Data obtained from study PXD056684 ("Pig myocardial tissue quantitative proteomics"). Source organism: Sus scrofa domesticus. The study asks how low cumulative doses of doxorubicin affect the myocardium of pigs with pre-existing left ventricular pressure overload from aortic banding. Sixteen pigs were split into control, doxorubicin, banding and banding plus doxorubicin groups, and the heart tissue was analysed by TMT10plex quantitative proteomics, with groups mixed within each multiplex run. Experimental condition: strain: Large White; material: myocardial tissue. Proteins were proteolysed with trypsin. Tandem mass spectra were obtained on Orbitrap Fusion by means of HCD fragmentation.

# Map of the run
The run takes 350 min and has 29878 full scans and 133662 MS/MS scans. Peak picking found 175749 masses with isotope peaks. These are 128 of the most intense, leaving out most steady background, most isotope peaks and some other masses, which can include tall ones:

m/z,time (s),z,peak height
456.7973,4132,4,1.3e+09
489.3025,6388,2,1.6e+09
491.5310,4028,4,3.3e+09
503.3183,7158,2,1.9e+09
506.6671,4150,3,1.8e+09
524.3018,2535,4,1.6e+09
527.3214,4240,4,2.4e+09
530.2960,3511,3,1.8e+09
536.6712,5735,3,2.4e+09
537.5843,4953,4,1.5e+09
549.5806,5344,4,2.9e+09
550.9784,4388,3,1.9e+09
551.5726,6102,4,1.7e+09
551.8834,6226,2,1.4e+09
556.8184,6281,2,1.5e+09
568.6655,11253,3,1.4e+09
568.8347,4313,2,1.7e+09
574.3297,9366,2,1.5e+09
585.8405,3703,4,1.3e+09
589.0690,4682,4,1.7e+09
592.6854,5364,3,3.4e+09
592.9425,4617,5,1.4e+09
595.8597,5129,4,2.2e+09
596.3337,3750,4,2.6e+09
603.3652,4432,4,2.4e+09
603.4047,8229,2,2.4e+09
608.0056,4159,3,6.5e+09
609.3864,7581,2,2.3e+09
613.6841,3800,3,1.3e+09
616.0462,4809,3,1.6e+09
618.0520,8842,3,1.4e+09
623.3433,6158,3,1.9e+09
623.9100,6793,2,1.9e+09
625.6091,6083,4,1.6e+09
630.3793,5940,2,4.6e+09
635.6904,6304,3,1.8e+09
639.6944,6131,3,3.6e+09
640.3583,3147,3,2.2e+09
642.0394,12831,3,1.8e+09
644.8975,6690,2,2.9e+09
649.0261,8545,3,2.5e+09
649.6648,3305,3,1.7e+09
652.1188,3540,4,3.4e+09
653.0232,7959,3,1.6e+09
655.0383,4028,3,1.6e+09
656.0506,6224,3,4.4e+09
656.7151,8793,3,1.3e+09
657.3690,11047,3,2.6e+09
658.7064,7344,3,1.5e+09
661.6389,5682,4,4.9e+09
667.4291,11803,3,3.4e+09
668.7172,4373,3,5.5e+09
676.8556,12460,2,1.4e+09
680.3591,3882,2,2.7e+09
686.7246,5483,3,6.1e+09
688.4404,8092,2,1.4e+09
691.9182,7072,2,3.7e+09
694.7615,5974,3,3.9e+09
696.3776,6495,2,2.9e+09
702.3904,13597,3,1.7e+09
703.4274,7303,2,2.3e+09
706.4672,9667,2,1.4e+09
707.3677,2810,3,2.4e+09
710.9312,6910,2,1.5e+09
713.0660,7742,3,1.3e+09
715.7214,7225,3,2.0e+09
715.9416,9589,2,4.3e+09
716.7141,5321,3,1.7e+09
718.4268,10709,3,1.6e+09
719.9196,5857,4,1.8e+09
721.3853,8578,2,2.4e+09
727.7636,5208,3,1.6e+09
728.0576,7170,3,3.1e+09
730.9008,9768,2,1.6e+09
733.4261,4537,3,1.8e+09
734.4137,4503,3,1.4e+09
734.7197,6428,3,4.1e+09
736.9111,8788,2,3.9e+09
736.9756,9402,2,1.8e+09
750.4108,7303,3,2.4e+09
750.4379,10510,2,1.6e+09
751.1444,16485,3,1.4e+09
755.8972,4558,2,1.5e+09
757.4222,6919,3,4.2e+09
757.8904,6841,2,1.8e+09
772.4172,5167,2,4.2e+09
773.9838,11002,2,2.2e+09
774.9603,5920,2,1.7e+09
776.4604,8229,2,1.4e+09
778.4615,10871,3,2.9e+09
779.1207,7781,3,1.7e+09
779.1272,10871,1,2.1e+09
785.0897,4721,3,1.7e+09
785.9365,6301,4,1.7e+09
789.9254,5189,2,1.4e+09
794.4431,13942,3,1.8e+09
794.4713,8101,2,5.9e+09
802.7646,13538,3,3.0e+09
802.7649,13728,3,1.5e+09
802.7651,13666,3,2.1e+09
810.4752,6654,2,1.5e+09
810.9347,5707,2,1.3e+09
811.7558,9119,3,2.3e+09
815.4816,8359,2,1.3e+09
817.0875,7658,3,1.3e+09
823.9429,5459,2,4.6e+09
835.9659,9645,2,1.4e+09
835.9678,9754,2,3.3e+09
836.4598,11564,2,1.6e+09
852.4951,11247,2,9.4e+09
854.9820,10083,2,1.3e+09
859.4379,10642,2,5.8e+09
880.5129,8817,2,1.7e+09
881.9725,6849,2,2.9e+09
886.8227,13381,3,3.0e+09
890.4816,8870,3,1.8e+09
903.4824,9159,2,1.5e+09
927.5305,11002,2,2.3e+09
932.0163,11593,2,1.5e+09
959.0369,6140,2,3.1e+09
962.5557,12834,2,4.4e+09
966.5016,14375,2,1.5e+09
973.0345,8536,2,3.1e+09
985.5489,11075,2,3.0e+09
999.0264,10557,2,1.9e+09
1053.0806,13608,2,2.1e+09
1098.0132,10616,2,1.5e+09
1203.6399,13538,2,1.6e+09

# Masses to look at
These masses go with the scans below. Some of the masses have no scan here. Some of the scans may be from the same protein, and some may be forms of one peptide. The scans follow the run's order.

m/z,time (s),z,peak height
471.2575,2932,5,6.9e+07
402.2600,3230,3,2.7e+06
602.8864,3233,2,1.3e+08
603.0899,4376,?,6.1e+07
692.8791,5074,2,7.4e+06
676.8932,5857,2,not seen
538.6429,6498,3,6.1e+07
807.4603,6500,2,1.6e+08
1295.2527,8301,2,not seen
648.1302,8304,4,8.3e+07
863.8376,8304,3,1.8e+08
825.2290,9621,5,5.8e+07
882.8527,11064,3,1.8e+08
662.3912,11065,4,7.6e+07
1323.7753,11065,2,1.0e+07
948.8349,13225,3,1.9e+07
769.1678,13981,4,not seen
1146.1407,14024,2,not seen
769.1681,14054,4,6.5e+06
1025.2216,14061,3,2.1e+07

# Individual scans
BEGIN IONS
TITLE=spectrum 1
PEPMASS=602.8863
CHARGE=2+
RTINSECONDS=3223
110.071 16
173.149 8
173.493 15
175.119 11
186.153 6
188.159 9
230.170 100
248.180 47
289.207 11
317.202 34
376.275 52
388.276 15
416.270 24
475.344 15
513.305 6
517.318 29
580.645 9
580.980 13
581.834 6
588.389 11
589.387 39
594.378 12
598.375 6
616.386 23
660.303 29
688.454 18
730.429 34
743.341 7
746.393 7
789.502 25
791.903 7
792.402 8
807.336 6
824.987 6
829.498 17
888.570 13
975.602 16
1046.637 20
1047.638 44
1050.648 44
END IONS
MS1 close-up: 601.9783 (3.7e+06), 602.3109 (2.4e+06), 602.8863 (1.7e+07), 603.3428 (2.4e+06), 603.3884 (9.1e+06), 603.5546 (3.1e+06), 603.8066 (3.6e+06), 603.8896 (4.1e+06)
Call: (+229.16)-SVTVNVK(+229.16)
How sure: 99%
Protein: Titin (A0A8D1CN76)
Explained peaks:
- y1, 376.275
- y2, 475.344
- y3, 589.387
- y4, 688.454
- y5, 789.502
- y6, 888.570
- b1, 317.202
- b2, 416.270
- b3, 517.318
- b4, 616.386
- b5, 730.429
- b6, 829.498
- b4-H2O, 598.375
- a1, 289.207
- a2, 388.276
- a4, 588.389
- parent-NH3(2+), 594.378
- tag ion, 230.170

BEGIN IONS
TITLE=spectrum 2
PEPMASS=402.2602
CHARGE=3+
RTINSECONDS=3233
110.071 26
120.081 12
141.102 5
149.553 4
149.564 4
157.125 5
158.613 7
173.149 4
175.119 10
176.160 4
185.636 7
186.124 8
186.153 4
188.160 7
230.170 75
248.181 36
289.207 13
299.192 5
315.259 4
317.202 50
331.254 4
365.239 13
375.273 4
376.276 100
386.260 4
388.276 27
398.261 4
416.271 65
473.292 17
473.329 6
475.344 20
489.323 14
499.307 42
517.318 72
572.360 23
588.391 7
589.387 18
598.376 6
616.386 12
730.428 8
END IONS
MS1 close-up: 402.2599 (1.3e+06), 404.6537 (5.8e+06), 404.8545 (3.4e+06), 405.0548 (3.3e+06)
The same neutral mass as scan 1, in a different charge state and at about the same time. Shared peaks include that scan's b1, b2, b3, b4, b5, y1, y2 and y3.
Call: (+229.16)-SVTVNVK(+229.16)
How sure: 99%
Protein: Titin (A0A8D1CN76)
Explained peaks:
- y1, 376.276
- y2, 475.344
- y3, 589.387
- b1, 317.202
- b2, 416.271
- b3, 517.318
- b4, 616.386
- b5, 730.428
- y3-NH3, 572.360
- b2-H2O, 398.261
- b3-H2O, 499.307
- b4-H2O, 598.376
- a1, 289.207
- a2, 388.276
- a3, 489.323
- a4, 588.391
- tag ion, 230.170

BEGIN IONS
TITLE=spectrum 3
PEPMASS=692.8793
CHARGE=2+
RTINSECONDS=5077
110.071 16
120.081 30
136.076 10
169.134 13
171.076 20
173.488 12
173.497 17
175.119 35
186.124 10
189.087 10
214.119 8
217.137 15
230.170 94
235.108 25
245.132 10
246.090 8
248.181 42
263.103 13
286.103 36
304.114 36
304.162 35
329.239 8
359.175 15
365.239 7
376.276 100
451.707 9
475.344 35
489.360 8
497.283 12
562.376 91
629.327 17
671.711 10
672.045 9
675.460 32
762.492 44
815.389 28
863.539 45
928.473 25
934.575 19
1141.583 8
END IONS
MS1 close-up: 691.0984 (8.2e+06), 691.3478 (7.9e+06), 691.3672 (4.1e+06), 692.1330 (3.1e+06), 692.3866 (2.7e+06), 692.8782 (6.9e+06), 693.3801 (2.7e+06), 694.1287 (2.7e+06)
Call: STDFATSLSVK(+229.16)
How sure: 99%
Protein: Titin (A0A8D1CN76)
Explained peaks:
- y1, 376.276
- y2, 475.344
- y3, 562.376
- y4, 675.460
- y5, 762.492
- y6, 863.539
- y7, 934.575
- b2, 189.087
- b3, 304.114
- b2-H2O, 171.076
- b3-H2O, 286.103
- internal DF-CO, 235.108
- internal DF, 263.103
- Imm-F, 120.081
- tag ion, 230.170

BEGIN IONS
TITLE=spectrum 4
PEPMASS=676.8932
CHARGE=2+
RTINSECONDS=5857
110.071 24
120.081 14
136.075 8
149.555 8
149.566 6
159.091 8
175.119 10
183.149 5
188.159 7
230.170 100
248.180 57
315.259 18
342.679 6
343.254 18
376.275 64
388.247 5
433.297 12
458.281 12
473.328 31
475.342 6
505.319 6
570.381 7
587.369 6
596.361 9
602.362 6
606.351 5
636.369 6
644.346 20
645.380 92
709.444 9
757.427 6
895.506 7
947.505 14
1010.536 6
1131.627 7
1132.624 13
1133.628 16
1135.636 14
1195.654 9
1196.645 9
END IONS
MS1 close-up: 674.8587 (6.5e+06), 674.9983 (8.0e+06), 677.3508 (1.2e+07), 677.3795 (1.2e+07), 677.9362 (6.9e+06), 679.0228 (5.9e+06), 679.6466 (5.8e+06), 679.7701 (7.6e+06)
Call: (+229.16)-IDADIYGK(+229.16)
How sure: 99%
Protein: Titin (A0A8D1CN76)
Explained peaks:
- y1, 376.275
- y2, 433.297
- y3, 596.361
- y4, 709.444
- y6, 895.506
- y7, 1010.536
- b1, 343.254
- b2, 458.281
- b4, 644.346
- b5, 757.427
- a1, 315.259
- Imm-Y, 136.075
- tag ion, 230.170

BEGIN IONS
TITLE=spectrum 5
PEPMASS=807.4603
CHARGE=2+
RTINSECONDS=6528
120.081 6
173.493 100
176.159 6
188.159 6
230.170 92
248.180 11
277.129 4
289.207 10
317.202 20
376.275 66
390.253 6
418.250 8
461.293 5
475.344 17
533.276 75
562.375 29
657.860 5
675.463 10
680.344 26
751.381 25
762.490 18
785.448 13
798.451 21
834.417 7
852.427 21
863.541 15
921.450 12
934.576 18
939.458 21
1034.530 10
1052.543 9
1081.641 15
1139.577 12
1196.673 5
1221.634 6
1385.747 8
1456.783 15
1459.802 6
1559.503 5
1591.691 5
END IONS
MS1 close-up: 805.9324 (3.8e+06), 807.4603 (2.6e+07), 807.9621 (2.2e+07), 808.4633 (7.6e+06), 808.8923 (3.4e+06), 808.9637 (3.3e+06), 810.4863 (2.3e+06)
Relative to scan 3, this peptide measures about 229.16 Da heavier. Recurring here: that scan's y1, y2, y3, y4, y5, y6 and y7. Shifted by that mass: scan 3's b2 to 418.250, b3 to 533.276.
Call: (+229.16)-STDFATSLSVK(+229.16)
How sure: 99%
Protein: Titin (A0A8D1CN76)
Explained peaks:
- y1, 376.275
- y2, 475.344
- y3, 562.375
- y4, 675.463
- y5, 762.490
- y6, 863.541
- y7, 934.576
- y8, 1081.641
- y9, 1196.673
- b1, 317.202
- b2, 418.250
- b3, 533.276
- b4, 680.344
- b5, 751.381
- b6, 852.427
- b7, 939.458
- b8, 1052.543
- b9, 1139.577
- b6-H2O, 834.417
- b7-H2O, 921.450
- b8-H2O, 1034.530
- a1, 289.207
- a2, 390.253
- parent-H2O(2+), 798.451
- Imm-F, 120.081
- tag ion, 230.170

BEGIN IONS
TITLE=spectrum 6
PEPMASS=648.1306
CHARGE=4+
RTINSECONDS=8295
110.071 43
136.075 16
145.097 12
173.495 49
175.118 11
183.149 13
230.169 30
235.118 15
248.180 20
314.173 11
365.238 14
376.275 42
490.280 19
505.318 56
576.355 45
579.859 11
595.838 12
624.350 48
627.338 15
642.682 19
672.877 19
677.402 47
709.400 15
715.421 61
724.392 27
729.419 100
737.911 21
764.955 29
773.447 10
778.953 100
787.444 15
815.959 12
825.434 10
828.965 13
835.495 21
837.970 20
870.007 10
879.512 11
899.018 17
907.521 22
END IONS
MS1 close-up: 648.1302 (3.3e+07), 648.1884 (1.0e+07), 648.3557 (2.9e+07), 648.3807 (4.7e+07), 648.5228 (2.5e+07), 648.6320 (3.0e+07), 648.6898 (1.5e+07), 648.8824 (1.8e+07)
Call: (+229.16)-VLDRPGPPEGPIVISGVTAEK(+229.16)
How sure: 99%
Protein: Titin (A0A8D1CN76)
Explained peaks:
- y1, 376.275
- y2, 505.318
- y3, 576.355
- y4, 677.402
- b9(2+), 595.838
- b10(2+), 624.350
- b11(2+), 672.877
- b12(2+), 729.419
- b13(2+), 778.953
- b14(2+), 835.495
- b16(2+), 907.521
- b15-H2O(2+), 870.007
- tag ion, 230.169

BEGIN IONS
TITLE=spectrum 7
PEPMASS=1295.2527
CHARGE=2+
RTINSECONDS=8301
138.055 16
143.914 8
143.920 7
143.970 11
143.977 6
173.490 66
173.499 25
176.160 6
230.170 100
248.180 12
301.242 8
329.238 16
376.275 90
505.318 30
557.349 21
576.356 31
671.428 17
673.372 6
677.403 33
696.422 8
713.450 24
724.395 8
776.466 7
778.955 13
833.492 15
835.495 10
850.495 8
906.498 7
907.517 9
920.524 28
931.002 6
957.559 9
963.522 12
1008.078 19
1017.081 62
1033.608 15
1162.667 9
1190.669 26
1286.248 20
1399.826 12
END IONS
The same neutral mass as scan 6, in a different charge state and at about the same time. The peaks in common include that scan's b13(2+), b14(2+), b16(2+), y1, y2, y3 and y4.
Call: (+229.16)-VLDRPGPPEGPIVISGVTAEK(+229.16)
How sure: 99%
Protein: Titin (A0A8D1CN76)
Explained peaks:
- y1, 376.275
- y2, 505.318
- y3, 576.356
- y4, 677.403
- y5, 776.466
- y6, 833.492
- y7, 920.524
- y8, 1033.608
- y12, 1399.826
- y18(2+), 1017.081
- b1, 329.238
- b3, 557.349
- b4, 713.450
- b9, 1190.669
- b13(2+), 778.955
- b14(2+), 835.495
- b16(2+), 907.517
- y18-H2O(2+), 1008.078
- b4-NH3, 696.422
- b6-NH3, 850.495
- a1, 301.242
- parent-H2O(2+), 1286.248
- tag ion, 230.170

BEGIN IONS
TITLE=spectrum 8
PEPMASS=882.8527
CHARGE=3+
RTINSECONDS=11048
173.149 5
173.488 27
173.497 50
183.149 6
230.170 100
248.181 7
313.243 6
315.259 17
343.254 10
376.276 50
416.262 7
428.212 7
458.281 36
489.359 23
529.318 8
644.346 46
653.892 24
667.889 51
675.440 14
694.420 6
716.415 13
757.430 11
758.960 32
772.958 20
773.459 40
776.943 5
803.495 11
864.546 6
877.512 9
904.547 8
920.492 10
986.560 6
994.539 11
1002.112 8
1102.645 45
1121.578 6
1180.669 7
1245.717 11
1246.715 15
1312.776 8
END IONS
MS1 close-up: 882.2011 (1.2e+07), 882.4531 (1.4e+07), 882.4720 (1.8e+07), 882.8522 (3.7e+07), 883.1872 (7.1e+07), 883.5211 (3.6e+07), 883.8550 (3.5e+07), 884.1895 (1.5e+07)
Relative to scan 4, the neutral mass is about 1293.76 Da heavier. Recurring here: that scan's b1, b2, b4, b5 and y1.
Call: (+229.16)-IDADIYGK(+229.16)PIPTTQWIK(+229.16)
How sure: 99%
Protein: Titin (A0A8D1CN76)
Explained peaks:
- y1, 376.276
- y2, 489.359
- y3, 675.440
- y4, 803.495
- y5, 904.547
- y7, 1102.645
- y9, 1312.776
- y13(2+), 1002.112
- b1, 343.254
- b2, 458.281
- b3, 529.318
- b4, 644.346
- b5, 757.430
- b6, 920.492
- b8(2+), 667.889
- b9(2+), 716.415
- b10(2+), 772.958
- b14(2+), 986.560
- a1, 315.259
- internal PTTQ, 428.212
- tag ion, 230.170

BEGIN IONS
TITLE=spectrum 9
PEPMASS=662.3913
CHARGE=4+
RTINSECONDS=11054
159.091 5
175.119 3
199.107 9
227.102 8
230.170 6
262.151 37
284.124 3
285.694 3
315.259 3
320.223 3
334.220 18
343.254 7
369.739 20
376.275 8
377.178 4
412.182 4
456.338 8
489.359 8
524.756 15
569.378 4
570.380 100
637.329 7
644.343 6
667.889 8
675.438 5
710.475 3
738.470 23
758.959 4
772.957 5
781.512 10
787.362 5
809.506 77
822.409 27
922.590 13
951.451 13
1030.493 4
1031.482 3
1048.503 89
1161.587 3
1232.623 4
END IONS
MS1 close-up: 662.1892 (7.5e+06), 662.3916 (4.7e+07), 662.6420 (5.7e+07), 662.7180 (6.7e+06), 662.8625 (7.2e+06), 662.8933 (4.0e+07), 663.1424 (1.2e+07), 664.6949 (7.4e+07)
The same neutral mass as scan 8, in a different charge state and at about the same time. Shared peaks include that scan's b1, b4, b8(2+), b10(2+), y1, y2 and y3.
Call: (+229.16)-IDADIYGK(+229.16)PIPTTQWIK(+229.16)
How sure: 90%
Protein: Titin (A0A8D1CN76)
Explained peaks:
- y1, 376.275
- y2, 489.359
- y3, 675.438
- b1, 343.254
- b4, 644.343
- b8(2+), 667.889
- b10(2+), 772.957
- a1, 315.259
- Imm-W, 159.091
- tag ion, 230.170

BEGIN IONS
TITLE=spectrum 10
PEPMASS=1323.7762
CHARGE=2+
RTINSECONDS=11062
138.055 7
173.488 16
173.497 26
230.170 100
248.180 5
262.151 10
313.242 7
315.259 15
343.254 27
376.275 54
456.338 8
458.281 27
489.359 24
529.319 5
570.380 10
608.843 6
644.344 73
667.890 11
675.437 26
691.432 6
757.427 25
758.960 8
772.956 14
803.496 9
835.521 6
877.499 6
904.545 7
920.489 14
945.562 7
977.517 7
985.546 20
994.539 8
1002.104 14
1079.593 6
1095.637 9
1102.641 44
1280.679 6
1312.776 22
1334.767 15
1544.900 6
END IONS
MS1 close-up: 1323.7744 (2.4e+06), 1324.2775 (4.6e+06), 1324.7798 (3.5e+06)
Same neutral mass as scan 8, at another charge and at about the same time. The peaks in common include that scan's y1, y2, y3, y4, y5, y7, y9 and y13(2+).
Call: (+229.16)-IDADIYGK(+229.16)PIPTTQWIK(+229.16)
How sure: 99%
Protein: Titin (A0A8D1CN76)
Explained peaks:
- y1, 376.275
- y2, 489.359
- y3, 675.437
- y4, 803.496
- y5, 904.545
- y7, 1102.641
- y9, 1312.776
- y10(2+), 835.521
- y12(2+), 945.562
- y13(2+), 1002.104
- b1, 343.254
- b2, 458.281
- b3, 529.319
- b4, 644.344
- b5, 757.427
- b6, 920.489
- b7, 977.517
- b8, 1334.767
- b8(2+), 667.890
- b10, 1544.900
- b10(2+), 772.956
- b15(2+), 1079.593
- a1, 315.259
- internal IYGK(+229.16), 691.432
- tag ion, 230.170

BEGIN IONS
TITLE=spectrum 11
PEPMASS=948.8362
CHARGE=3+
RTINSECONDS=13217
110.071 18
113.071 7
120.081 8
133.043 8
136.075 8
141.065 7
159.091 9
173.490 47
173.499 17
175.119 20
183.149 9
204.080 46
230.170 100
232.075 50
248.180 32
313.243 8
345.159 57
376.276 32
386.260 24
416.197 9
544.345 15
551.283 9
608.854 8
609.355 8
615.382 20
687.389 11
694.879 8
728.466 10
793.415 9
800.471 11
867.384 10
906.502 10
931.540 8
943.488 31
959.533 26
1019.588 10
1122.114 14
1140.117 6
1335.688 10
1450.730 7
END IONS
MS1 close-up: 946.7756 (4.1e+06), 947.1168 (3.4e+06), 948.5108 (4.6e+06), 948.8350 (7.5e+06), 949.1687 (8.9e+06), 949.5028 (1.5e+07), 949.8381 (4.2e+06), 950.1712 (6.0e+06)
Call: C(+57.02)ALAWK(+229.16)PPLQDGGSDIINYIVER
How sure: 99%
Protein: Titin (A0A8D1CN76)
Explained peaks:
- y1, 175.119
- y6, 793.415
- y7, 906.502
- y8, 1019.588
- y12, 1335.688
- y17(2+), 943.488
- y18(2+), 1122.114
- b2, 232.075
- b3, 345.159
- b4, 416.197
- b6, 959.533
- a1, 133.043
- a2, 204.080
- a6, 931.540
- internal WK(+229.16), 544.345
- internal PPLQD, 551.283
- internal AWK(+229.16), 615.382
- internal LAWK(+229.16), 728.466
- Imm-Y, 136.075
- Imm-W, 159.091
- tag ion, 230.170

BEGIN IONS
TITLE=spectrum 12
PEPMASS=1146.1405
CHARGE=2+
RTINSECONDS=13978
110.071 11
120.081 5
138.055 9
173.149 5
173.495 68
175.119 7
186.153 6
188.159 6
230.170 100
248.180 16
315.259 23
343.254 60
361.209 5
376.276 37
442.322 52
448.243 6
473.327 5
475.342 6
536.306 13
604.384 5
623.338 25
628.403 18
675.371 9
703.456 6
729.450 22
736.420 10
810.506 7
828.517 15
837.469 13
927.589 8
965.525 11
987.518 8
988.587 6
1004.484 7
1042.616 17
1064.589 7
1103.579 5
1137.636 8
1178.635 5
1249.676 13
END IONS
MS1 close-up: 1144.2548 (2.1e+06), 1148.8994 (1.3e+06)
Call: (+229.16)-LVWTVVDANVQTLSC(+57.02)K(+229.16)
How sure: 99%
Protein: Titin (A0A8D1CN76)
Explained peaks:
- y1, 376.276
- y2, 536.306
- y3, 623.338
- y4, 736.420
- y5, 837.469
- y6, 965.525
- y7, 1064.589
- y8, 1178.635
- y9, 1249.676
- b1, 343.254
- b2, 442.322
- b3, 628.403
- b4, 729.450
- b5, 828.517
- b6, 927.589
- b7, 1042.616
- b5-H2O, 810.506
- a1, 315.259
- parent-NH3(2+), 1137.636
- tag ion, 230.170

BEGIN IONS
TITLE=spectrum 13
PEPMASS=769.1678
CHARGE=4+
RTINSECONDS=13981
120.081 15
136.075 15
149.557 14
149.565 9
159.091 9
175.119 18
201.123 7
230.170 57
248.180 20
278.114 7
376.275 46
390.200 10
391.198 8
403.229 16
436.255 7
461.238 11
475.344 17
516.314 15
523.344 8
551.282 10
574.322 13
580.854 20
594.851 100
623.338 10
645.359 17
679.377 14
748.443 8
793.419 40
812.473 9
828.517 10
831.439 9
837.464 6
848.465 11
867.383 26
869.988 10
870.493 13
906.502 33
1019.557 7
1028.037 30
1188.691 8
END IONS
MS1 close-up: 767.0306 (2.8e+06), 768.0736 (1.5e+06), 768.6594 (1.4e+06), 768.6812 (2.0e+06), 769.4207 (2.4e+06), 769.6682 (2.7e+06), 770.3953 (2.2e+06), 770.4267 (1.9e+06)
Against scan 11, this peptide measures about 229.16 Da heavier. The peaks in common include that scan's y1, y6 and y7. Shifted by that mass: that scan's b2 to 461.238, b3 to 574.322, b4 to 645.359, b6 to 1188.691.
Call: (+229.16)-C(+57.02)ALAWK(+229.16)PPLQDGGSDIINYIVER
How sure: 99%
Protein: Titin (A0A8D1CN76)
Explained peaks:
- y1, 175.119
- y3, 403.229
- y4, 516.314
- y5, 679.377
- y6, 793.419
- y7, 906.502
- b1, 390.200
- b2, 461.238
- b3, 574.322
- b4, 645.359
- b5, 831.439
- b6, 1188.691
- b6(2+), 594.851
- b9(2+), 748.443
- b10(2+), 812.473
- b11(2+), 869.988
- b15(2+), 1028.037
- internal NY, 278.114
- internal INY, 391.198
- internal PPLQ, 436.255
- internal PPLQD, 551.282
- Imm-Y, 136.075
- Imm-W, 159.091
- tag ion, 230.170
- b11(2+) 13C, 870.493

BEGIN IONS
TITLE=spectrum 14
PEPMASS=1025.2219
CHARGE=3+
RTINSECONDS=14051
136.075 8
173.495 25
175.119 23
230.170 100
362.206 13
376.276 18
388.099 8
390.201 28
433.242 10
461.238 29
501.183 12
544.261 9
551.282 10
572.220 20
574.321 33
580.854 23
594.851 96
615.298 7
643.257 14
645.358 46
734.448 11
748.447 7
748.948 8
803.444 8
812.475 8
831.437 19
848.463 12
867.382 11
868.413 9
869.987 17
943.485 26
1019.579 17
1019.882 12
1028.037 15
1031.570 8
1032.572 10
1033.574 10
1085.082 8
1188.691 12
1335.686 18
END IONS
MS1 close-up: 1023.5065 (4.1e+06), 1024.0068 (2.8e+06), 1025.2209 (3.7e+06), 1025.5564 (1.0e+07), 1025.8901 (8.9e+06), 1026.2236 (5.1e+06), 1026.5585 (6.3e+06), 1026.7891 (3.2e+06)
Same neutral mass as scan 13, in a different charge state. The peaks in common include that scan's b5, b6, b6(2+), b9(2+), b10(2+), b11(2+), b15(2+) and y1.
Call: (+229.16)-C(+57.02)ALAWK(+229.16)PPLQDGGSDIINYIVER
How sure: 99%
Protein: Titin (A0A8D1CN76)
Explained peaks:
- y1, 175.119
- y8, 1019.579
- y12, 1335.686
- y17(2+), 943.485
- b1, 390.201
- b2, 461.238
- b3, 574.321
- b4, 645.358
- b5, 831.437
- b6, 1188.691
- b6(2+), 594.851
- b9(2+), 748.447
- b10(2+), 812.475
- b11(2+), 869.987
- b15(2+), 1028.037
- a1, 362.206
- a2, 433.242
- a5, 803.444
- internal PPLQD, 551.282
- Imm-Y, 136.075
- tag ion, 230.170
- b9(2+) 13C, 748.948

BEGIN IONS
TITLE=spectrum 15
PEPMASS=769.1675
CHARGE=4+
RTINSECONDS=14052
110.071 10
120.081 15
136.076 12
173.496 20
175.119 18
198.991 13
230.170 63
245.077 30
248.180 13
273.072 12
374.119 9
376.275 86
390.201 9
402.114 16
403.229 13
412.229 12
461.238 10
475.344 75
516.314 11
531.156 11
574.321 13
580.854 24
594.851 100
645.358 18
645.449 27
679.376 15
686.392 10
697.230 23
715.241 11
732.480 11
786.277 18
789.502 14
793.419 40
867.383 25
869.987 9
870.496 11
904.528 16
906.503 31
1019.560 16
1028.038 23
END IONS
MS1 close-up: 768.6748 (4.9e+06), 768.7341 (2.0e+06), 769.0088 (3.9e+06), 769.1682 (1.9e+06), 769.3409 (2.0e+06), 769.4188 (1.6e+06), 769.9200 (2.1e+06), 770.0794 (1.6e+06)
The same precursor as scan 13. The peaks in common include that scan's b11(2+), b15(2+), y1, y3, y4, y5, y6 and y7.
Call: (+229.16)-C(+57.02)ALAWK(+229.16)PPLQDGGSDIINYIVER
How sure: 99%
Protein: Titin (A0A8D1CN76)
Explained peaks:
- y1, 175.119
- y3, 403.229
- y4, 516.314
- y5, 679.376
- y6, 793.419
- y7, 906.503
- b1, 390.201
- b2, 461.238
- b3, 574.321
- b4, 645.358
- b6(2+), 594.851
- b11(2+), 869.987
- b15(2+), 1028.038
- Imm-Y, 136.076
- tag ion, 230.170
- b11(2+) 13C, 870.496

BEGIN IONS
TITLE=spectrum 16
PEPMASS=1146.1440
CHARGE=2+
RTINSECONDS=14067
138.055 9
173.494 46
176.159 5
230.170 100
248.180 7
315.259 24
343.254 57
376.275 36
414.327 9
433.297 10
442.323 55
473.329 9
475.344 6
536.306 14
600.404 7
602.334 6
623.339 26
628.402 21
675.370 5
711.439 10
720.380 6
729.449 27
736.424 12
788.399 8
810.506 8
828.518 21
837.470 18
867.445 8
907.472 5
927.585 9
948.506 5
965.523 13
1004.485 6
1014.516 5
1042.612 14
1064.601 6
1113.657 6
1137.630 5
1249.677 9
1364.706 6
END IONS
Same precursor as scan 12. Shared peaks include that scan's y1, y2, y3, y4, y5, y6, y7 and y9.
Call: (+229.16)-LVWTVVDANVQTLSC(+57.02)K(+229.16)
How sure: 99%
Protein: Titin (A0A8D1CN76)
Explained peaks:
- y1, 376.275
- y2, 536.306
- y3, 623.339
- y4, 736.424
- y5, 837.470
- y6, 965.523
- y7, 1064.601
- y9, 1249.677
- y10, 1364.706
- b1, 343.254
- b2, 442.323
- b3, 628.402
- b4, 729.449
- b5, 828.518
- b6, 927.585
- b7, 1042.612
- b8, 1113.657
- y6-NH3, 948.506
- b4-H2O, 711.439
- b5-H2O, 810.506
- a1, 315.259
- a2, 414.327
- a3, 600.404
- parent-NH3(2+), 1137.630
- tag ion, 230.170

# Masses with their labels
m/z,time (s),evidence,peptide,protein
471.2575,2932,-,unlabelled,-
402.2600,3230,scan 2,(+229.16)-SVTVNVK(+229.16),Titin (A0A8D1CN76)
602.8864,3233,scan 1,(+229.16)-SVTVNVK(+229.16),Titin (A0A8D1CN76)
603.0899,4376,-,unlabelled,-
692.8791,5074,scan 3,STDFATSLSVK(+229.16),Titin (A0A8D1CN76)
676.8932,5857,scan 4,(+229.16)-IDADIYGK(+229.16),Titin (A0A8D1CN76)
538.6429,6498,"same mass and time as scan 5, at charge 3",(+229.16)-STDFATSLSVK(+229.16),Titin (A0A8D1CN76)
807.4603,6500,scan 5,(+229.16)-STDFATSLSVK(+229.16),Titin (A0A8D1CN76)
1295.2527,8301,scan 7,(+229.16)-VLDRPGPPEGPIVISGVTAEK(+229.16),Titin (A0A8D1CN76)
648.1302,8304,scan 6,(+229.16)-VLDRPGPPEGPIVISGVTAEK(+229.16),Titin (A0A8D1CN76)
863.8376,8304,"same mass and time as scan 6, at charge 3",(+229.16)-VLDRPGPPEGPIVISGVTAEK(+229.16),Titin (A0A8D1CN76)
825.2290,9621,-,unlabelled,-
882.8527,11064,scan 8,(+229.16)-IDADIYGK(+229.16)PIPTTQWIK(+229.16),Titin (A0A8D1CN76)
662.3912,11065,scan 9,(+229.16)-IDADIYGK(+229.16)PIPTTQWIK(+229.16),Titin (A0A8D1CN76)
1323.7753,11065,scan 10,(+229.16)-IDADIYGK(+229.16)PIPTTQWIK(+229.16),Titin (A0A8D1CN76)
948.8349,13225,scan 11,C(+57.02)ALAWK(+229.16)PPLQDGGSDIINYIVER,Titin (A0A8D1CN76)
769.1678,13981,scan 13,(+229.16)-C(+57.02)ALAWK(+229.16)PPLQDGGSDIINYIVER,Titin (A0A8D1CN76)
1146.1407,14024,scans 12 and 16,(+229.16)-LVWTVVDANVQTLSC(+57.02)K(+229.16),Titin (A0A8D1CN76)
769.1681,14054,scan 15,(+229.16)-C(+57.02)ALAWK(+229.16)PPLQDGGSDIINYIVER,Titin (A0A8D1CN76)
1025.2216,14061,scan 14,(+229.16)-C(+57.02)ALAWK(+229.16)PPLQDGGSDIINYIVER,Titin (A0A8D1CN76)

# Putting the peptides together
- Scans 1, 2, 3, 4, 5, 6, 7, 8, 9, 10, 11, 12, 13, 14, 15 and 16: 7 peptides of Titin (A0A8D1CN76). These scans cover residues 16160-16176, 16191-16201, 16223-16273 and 16279-16294 of its 27023 residues.